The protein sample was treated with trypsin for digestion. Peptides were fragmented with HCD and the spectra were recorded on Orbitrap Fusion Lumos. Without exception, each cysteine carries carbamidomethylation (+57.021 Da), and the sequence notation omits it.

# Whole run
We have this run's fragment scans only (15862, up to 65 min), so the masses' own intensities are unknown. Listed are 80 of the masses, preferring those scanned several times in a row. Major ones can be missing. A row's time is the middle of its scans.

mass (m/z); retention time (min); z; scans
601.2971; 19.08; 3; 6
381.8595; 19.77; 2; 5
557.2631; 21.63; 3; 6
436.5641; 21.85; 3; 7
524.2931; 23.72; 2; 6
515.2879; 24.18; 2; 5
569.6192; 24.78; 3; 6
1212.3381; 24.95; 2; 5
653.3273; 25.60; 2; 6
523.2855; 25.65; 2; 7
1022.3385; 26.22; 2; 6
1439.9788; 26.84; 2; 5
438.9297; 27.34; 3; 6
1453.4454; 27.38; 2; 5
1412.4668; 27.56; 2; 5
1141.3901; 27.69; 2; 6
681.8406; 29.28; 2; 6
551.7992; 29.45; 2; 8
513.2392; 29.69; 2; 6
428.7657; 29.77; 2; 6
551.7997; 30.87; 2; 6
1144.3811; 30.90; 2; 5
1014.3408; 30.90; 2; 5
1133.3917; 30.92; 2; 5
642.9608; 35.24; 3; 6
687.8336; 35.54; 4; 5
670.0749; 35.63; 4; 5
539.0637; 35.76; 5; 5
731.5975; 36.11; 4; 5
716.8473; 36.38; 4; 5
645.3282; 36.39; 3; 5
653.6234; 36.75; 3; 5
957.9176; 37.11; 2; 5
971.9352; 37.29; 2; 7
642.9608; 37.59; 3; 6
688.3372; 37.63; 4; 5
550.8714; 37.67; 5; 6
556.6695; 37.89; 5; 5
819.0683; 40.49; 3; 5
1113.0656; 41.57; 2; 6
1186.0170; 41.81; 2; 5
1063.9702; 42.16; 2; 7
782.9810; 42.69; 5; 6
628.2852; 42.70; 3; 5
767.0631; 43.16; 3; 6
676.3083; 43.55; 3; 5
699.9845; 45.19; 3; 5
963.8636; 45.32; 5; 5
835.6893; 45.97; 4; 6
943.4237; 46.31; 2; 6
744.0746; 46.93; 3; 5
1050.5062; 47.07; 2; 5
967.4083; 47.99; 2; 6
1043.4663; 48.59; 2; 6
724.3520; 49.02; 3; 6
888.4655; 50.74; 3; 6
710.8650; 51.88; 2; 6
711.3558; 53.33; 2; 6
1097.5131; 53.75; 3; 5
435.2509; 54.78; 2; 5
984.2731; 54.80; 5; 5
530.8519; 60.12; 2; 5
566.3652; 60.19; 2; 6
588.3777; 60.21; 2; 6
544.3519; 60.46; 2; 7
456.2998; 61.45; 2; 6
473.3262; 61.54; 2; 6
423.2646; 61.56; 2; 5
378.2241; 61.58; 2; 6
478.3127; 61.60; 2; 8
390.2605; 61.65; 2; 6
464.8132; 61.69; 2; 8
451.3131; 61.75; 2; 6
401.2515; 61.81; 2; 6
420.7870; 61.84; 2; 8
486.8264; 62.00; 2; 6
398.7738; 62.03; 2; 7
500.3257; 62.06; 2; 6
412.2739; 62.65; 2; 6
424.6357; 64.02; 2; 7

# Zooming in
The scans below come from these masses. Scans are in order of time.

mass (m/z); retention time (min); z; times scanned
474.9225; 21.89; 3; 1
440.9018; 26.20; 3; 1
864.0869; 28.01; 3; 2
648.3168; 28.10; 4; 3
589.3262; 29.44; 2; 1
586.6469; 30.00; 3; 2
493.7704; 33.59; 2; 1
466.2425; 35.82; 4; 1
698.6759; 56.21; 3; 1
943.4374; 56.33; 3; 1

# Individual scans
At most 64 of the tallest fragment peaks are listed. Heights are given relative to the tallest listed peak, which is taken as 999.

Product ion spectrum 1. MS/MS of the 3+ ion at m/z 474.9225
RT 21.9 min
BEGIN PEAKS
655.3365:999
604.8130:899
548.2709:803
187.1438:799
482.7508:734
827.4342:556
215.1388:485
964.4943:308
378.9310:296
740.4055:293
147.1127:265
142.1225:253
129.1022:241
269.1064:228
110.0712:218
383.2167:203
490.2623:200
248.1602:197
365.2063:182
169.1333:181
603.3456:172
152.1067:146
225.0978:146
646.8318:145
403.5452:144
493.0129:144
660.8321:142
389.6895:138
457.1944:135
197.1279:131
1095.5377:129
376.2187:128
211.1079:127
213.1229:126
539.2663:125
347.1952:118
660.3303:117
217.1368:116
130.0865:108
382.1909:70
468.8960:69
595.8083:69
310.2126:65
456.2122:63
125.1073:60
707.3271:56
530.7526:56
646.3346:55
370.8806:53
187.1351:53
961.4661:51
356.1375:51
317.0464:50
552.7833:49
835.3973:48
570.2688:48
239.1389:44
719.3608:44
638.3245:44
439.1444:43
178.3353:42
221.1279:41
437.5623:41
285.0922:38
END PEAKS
Matched peaks: 147.11 [y1]; 248.16 [y2]; 376.22 [y4]; 490.26 [y5]; 603.35 [y6]; 740.41 [y7]; 827.43 [y8]; 964.49 [y9]; 482.75 [y9^2]; 1095.54 [y10]; 548.27 [y10^2]; 604.81 [y11^2]; 403.55 [y11^3]; 655.34 [y12^2]; 215.14 [b2]; 552.78 [b10^2]; 129.10 [y1-H2O]; 130.09 [y1-NH3]; 539.27 [y10-H2O^2]; 595.81 [y11-H2O^2]; 646.33 [y12-H2O^2]; 197.13 [b2-H2O]; 310.21 [b3-H2O]; 187.14 [a2]; 225.10 [int. HS]; 269.11 [int. MH]; 356.14 [int. MHS]; 382.19 [int. IMH]; 110.07 [immonium H]
Best match: LTIMHSHINGATK (confidence 99%)

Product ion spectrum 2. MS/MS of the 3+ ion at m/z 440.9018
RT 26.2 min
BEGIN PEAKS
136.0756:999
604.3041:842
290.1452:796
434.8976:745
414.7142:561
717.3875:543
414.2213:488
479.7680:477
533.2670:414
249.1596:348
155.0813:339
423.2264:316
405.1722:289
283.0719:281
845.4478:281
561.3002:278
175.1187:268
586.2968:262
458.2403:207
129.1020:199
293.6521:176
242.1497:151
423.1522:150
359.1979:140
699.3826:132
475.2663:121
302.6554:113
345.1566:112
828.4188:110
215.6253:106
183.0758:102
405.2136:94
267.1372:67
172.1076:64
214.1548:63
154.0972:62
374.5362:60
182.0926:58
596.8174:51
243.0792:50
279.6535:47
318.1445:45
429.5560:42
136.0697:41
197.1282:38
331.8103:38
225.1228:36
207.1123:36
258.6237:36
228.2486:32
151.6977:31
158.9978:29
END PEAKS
Matched peaks: 175.12 [y1]; 290.15 [y2]; 405.17 [y3]; 533.27 [y4]; 267.14 [y4^2]; 302.66 [y5^2]; 359.20 [y6^2]; 845.45 [y7]; 423.23 [y7^2]; 479.77 [y8^2]; 561.30 [y9^2]; 374.54 [y9^3]; 596.82 [y10^2]; 604.30 [b5]; 717.39 [b6]; 258.62 [y4-NH3^2]; 293.65 [y5-H2O^2]; 828.42 [y7-NH3]; 414.22 [y7-H2O^2]; 414.71 [y7-NH3^2]; 182.09 [b2-H2O]; 183.08 [b2-NH3]; 345.16 [b3-H2O]; 458.24 [b4-H2O]; 586.30 [b5-H2O]; 699.38 [b6-H2O]; 172.11 [a2]; 434.90 [parent-H2O^3]; 214.15 [int. IQ-CO]; 242.15 [int. IQ]; 405.21 [int. YIQ]; 136.08 [immonium Y]
Best match: QAYIQLAKDDR (confidence 99%)

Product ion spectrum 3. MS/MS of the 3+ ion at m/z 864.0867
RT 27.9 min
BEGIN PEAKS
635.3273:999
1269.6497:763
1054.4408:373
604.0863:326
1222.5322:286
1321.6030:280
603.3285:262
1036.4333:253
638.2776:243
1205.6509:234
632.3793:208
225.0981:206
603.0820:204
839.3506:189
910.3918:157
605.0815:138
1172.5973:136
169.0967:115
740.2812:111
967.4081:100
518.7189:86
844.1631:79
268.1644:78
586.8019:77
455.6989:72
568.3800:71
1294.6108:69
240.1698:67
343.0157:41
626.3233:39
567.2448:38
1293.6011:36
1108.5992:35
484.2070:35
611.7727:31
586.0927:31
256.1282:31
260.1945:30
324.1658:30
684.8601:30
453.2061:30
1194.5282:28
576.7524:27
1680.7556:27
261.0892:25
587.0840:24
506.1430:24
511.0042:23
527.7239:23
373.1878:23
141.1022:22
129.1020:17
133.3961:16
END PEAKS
Matched peaks: 260.19 [y2]; 268.16 [y4^2]; 632.38 [y5]; 1172.60 [y10]; 586.80 [y10^2]; 1269.65 [y11]; 635.33 [y11^2]; 684.86 [y12^2]; 225.10 [b2]; 324.17 [b3]; 453.21 [b4]; 740.28 [b7]; 839.35 [b8]; 910.39 [b9]; 455.70 [b9^2]; 967.41 [b10]; 484.21 [b10^2]; 1054.44 [b11]; 527.72 [b11^2]; 1222.53 [b13]; 611.77 [b13^2]; 1321.60 [b14]; 129.10 [y1-H2O]; 568.38 [y5-CH4SO]; 1108.60 [y10-CH4SO]; 1205.65 [y11-CH4SO]; 603.33 [y11-CH4SO^2]; 626.32 [y11-H2O^2]; 1036.43 [b11-H2O]; 518.72 [b11-H2O^2]; 567.24 [b12-H2O^2]; 1194.53 [a13]; 1293.60 [a14]; 141.10 [int. PA-CO]; 169.10 [int. PA]; 256.13 [int. SPA]; 373.19 [int. PM[+15.9949]K]; 638.28 [int. PPAEQD]
Best match: SHVEDGDVAGSPAVPPAEQDPM[+15.9949]KLK (confidence 99%)

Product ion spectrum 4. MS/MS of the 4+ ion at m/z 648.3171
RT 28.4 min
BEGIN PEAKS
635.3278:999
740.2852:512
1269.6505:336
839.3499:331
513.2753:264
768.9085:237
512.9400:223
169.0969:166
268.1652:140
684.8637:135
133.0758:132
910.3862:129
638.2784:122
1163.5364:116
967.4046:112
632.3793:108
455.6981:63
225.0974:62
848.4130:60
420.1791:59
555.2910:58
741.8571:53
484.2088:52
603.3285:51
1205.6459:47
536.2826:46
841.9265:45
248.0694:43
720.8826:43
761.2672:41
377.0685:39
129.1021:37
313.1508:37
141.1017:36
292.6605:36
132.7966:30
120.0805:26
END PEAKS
Same neutral mass as scan 3, in a different charge state and at about the same time. The peaks in common include scan 3's b9^2, b10, b10^2, y4^2, y5, y11, y11^2 and y12^2.
Matched peaks: 268.17 [y4^2]; 632.38 [y5]; 1269.65 [y11]; 635.33 [y11^2]; 684.86 [y12^2]; 768.91 [y14^2]; 512.94 [y14^3]; 225.10 [b2]; 740.29 [b7]; 839.35 [b8]; 420.18 [b8^2]; 910.39 [b9]; 455.70 [b9^2]; 967.40 [b10]; 484.21 [b10^2]; 129.10 [y1-H2O]; 1205.65 [y11-CH4SO]; 603.33 [y11-CH4SO^2]; 141.10 [int. PA-CO]; 169.10 [int. PA]; 313.15 [int. AGSP]; 638.28 [int. PPAEQD]; 513.28 [y14^3+i]
Best match: SHVEDGDVAGSPAVPPAEQDPM[+15.9949]KLK (confidence 90%)

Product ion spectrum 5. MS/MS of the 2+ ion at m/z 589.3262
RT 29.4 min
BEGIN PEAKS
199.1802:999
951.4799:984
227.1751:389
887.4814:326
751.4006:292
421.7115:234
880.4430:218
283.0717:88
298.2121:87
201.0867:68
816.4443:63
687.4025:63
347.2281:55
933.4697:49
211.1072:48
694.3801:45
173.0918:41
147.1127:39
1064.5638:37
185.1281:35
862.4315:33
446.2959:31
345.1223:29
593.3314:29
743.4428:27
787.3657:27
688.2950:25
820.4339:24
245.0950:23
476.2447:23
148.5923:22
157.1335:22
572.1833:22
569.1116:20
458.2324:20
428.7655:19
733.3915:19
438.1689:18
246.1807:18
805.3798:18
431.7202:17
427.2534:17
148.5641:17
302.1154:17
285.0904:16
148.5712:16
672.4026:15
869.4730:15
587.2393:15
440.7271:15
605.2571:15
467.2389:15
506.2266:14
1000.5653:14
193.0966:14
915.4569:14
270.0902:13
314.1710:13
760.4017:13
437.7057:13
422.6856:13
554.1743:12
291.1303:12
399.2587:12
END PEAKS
Matched peaks: 147.11 [y1]; 246.18 [y2]; 347.23 [y3]; 446.30 [y4]; 593.33 [y5]; 694.38 [y6]; 751.40 [y7]; 880.44 [y8]; 440.73 [y8^2]; 951.48 [y9]; 476.24 [y9^2]; 1064.56 [y10]; 227.18 [b2]; 298.21 [b3]; 427.25 [b4]; 687.40 [y7-CH4SO]; 733.39 [y7-H2O]; 816.44 [y8-CH4SO]; 862.43 [y8-H2O]; 431.72 [y8-H2O^2]; 887.48 [y9-CH4SO]; 933.47 [y9-H2O]; 467.24 [y9-H2O^2]; 1000.57 [y10-CH4SO]; 199.18 [a2]; 399.26 [a4]; 157.13 [int. IA-CO]; 173.09 [int. AE-CO]; 185.13 [int. IA]; 201.09 [int. AE]; 314.17 [int. IAE]
Best match: LIAEGTM[+15.9949]VTVK (confidence 99%)

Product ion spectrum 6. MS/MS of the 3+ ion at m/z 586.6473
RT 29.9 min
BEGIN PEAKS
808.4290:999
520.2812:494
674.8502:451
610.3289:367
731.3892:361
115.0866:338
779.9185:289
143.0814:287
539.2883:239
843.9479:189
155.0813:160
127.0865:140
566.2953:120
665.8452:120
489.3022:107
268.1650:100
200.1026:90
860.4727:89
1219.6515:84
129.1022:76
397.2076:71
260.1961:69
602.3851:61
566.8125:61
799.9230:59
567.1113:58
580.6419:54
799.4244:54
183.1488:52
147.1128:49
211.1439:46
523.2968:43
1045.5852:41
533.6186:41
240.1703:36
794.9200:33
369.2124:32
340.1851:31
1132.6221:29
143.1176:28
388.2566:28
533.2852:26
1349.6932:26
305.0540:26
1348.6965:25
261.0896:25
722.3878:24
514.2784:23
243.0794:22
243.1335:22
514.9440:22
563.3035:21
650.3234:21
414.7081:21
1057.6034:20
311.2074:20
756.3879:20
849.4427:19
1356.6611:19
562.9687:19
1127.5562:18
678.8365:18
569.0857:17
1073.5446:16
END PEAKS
Matched peaks: 147.11 [y1]; 260.20 [y2]; 388.26 [y3]; 489.30 [y4]; 602.39 [y5]; 860.47 [y7]; 1045.59 [y9]; 523.30 [y9^2]; 1132.62 [y10]; 566.81 [y10^2]; 1219.65 [y11]; 610.33 [y11^2]; 1348.70 [y12]; 674.85 [y12^2]; 731.39 [y13^2]; 779.92 [y14^2]; 520.28 [y14^3]; 808.43 [y15^2]; 539.29 [y15^3]; 843.95 [y16^2]; 562.97 [y16^3]; 143.08 [b2]; 200.10 [b3]; 129.10 [y1-H2O]; 665.85 [y12-H2O^2]; 722.39 [y13-H2O^2]; 799.42 [y15-H2O^2]; 799.92 [y15-NH3^2]; 115.09 [a2]; 580.64 [parent-H2O^3]; 127.09 [int. GP-CO]; 155.08 [int. GP]; 183.15 [int. PL-CO]; 211.14 [int. PL]; 243.13 [int. LE]; 268.17 [int. GPL]; 340.19 [int. PLE]; 397.21 [int. GPLE]; 563.30 [y16^3+i]; 1349.69 [y12+i]
Best match: AAGPLESSGKEEITQLK (confidence 99%)

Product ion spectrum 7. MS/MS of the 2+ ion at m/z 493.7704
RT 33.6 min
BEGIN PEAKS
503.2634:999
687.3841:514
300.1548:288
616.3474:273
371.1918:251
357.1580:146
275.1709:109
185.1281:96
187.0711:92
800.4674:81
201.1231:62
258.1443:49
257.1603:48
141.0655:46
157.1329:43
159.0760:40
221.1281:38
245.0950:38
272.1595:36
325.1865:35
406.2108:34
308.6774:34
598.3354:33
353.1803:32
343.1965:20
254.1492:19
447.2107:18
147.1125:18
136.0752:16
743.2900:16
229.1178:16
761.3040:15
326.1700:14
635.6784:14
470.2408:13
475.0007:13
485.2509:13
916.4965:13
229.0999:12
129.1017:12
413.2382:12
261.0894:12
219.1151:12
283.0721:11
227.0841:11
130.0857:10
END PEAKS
Matched peaks: 147.11 [y1]; 275.17 [y2]; 406.21 [y3]; 503.26 [y4]; 616.35 [y5]; 308.68 [y5^2]; 687.38 [y6]; 800.47 [y7]; 187.07 [b2]; 300.15 [b3]; 371.19 [b4]; 129.10 [y1-H2O]; 130.09 [y1-NH3]; 257.16 [y2-H2O]; 258.14 [y2-NH3]; 353.18 [b4-H2O]; 159.08 [a2]; 272.16 [a3]; 343.20 [a4]; 485.25 [parent-NH3^2]; 157.13 [int. IA-CO]; 185.13 [int. IA]; 201.12 [int. DI-CO]; 229.10 [int. PM]; 229.12 [int. DI]; 357.16 [int. PMQ]; 413.24 [int. DIAI]; 470.24 [int. IPMQ]
Best match: ADIAIPMQK (confidence 99%)

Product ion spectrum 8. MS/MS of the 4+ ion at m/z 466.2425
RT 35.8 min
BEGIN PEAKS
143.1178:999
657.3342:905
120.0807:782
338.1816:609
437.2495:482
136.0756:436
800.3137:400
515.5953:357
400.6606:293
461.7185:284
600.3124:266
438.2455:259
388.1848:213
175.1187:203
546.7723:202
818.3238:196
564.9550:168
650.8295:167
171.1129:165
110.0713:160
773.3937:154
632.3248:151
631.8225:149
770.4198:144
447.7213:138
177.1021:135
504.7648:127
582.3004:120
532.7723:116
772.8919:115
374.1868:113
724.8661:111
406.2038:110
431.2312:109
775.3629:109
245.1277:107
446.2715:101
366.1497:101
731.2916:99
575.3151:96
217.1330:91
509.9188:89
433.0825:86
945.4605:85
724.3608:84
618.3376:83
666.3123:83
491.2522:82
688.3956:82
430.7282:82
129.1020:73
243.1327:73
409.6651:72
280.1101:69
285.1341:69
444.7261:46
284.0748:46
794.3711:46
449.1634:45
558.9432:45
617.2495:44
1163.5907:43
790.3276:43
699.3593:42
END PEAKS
Matched peaks: 175.12 [y1]; 338.18 [y2]; 437.25 [y3]; 600.31 [y4]; 657.33 [y5]; 770.42 [y6]; 1163.59 [y9]; 582.30 [y9^2]; 650.83 [y10^2]; 724.36 [y11^2]; 772.89 [y12^2]; 515.60 [y12^3]; 171.11 [b2]; 699.36 [b6]; 546.77 [b9^2]; 631.82 [b11^2]; 143.12 [a2]; 217.13 [int. FP-CO]; 245.13 [int. FP]; 285.13 [int. FH]; 775.36 [int. PFHHQQ]; 110.07 [immonium H]; 120.08 [immonium F]; 136.08 [immonium Y]; 632.32 [b11^2+i]; 724.87 [y11^2+i]; 773.39 [y12^2+i]
Best match: GLFPFHHQQIGYVYR (confidence 99%)

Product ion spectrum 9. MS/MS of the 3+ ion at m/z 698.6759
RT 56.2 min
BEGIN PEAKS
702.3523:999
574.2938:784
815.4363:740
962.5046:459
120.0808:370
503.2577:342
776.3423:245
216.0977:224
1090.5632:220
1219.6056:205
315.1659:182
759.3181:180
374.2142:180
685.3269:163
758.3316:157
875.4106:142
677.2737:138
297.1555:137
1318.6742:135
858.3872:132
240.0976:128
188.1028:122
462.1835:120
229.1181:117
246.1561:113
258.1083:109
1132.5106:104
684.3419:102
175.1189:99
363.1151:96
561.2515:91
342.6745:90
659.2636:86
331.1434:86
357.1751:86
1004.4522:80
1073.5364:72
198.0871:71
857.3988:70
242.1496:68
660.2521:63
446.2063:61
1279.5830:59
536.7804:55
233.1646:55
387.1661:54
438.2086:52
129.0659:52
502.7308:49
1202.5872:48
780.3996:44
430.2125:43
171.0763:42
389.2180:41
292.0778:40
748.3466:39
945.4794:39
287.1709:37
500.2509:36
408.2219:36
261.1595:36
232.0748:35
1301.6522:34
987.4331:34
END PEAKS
Matched peaks: 175.12 [y1]; 246.16 [y2]; 374.21 [y3]; 503.26 [y4]; 574.29 [y5]; 702.35 [y6]; 815.44 [y7]; 408.22 [y7^2]; 962.50 [y8]; 1090.56 [y9]; 1219.61 [y10]; 1318.67 [y11]; 216.10 [b2]; 315.17 [b3]; 446.21 [b4]; 677.27 [b6]; 776.34 [b7]; 875.41 [b8]; 1004.45 [b9]; 1132.51 [b10]; 1279.58 [b11]; 684.34 [y6-H2O]; 685.33 [y6-NH3]; 342.67 [y6-H2O^2]; 945.48 [y8-NH3]; 1073.54 [y9-NH3]; 536.78 [y9-H2O^2]; 1202.59 [y10-NH3]; 1301.65 [y11-NH3]; 198.09 [b2-H2O]; 297.16 [b3-H2O]; 659.26 [b6-H2O]; 660.25 [b6-NH3]; 758.33 [b7-H2O]; 759.32 [b7-NH3]; 857.40 [b8-H2O]; 858.39 [b8-NH3]; 987.43 [b9-NH3]; 188.10 [a2]; 287.17 [a3]; 748.35 [a7]; 229.12 [int. VE]; 232.07 [int. CA]; 233.16 [int. FL-CO]; 240.10 [int. EQ-H2O]; 242.15 [int. LQ]; 258.11 [int. EQ]; 261.16 [int. FL]; 292.08 [int. MC]; 331.14 [int. CAV]; 357.18 [int. VEQ]; 363.12 [int. MCA]; 389.22 [int. QFL]; 430.21 [int. CAVV]; 462.18 [int. VMCA]; 120.08 [immonium F]
Best match: NTVMCAVVEQFLQAEQAR (confidence 99%)

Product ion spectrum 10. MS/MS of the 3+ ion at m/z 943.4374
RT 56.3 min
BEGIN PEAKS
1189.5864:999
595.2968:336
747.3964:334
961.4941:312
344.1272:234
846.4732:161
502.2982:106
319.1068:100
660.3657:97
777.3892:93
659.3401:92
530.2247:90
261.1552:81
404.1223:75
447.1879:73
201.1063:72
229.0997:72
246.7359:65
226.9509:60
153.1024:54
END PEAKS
Matched peaks: 261.16 [y2]; 502.30 [y5]; 660.37 [y7]; 747.40 [y8]; 846.47 [y9]; 961.49 [y10]; 1189.59 [y12]; 595.30 [y12^2]; 447.19 [b4]; 659.34 [b6]; 201.11 [int. PM-CO]; 229.10 [int. PM]; 344.13 [int. PMD]; 404.12 [int. CDQ]; 530.22 [int. PMDVS]
Best match: MLSDLVEFCDQMGLPMDVSSAGALNK (confidence 90%)

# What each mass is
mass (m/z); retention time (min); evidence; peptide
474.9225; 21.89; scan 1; LTIMHSHINGATK
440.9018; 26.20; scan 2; QAYIQLAKDDR
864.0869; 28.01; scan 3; SHVEDGDVAGSPAVPPAEQDPM[+15.9949]KLK
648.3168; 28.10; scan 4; SHVEDGDVAGSPAVPPAEQDPM[+15.9949]KLK
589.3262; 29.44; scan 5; LIAEGTM[+15.9949]VTVK
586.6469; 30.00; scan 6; AAGPLESSGKEEITQLK
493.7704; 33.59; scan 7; ADIAIPMQK
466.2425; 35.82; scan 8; GLFPFHHQQIGYVYR
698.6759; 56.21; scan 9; NTVMCAVVEQFLQAEQAR
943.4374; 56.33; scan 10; MLSDLVEFCDQMGLPMDVSSAGALNK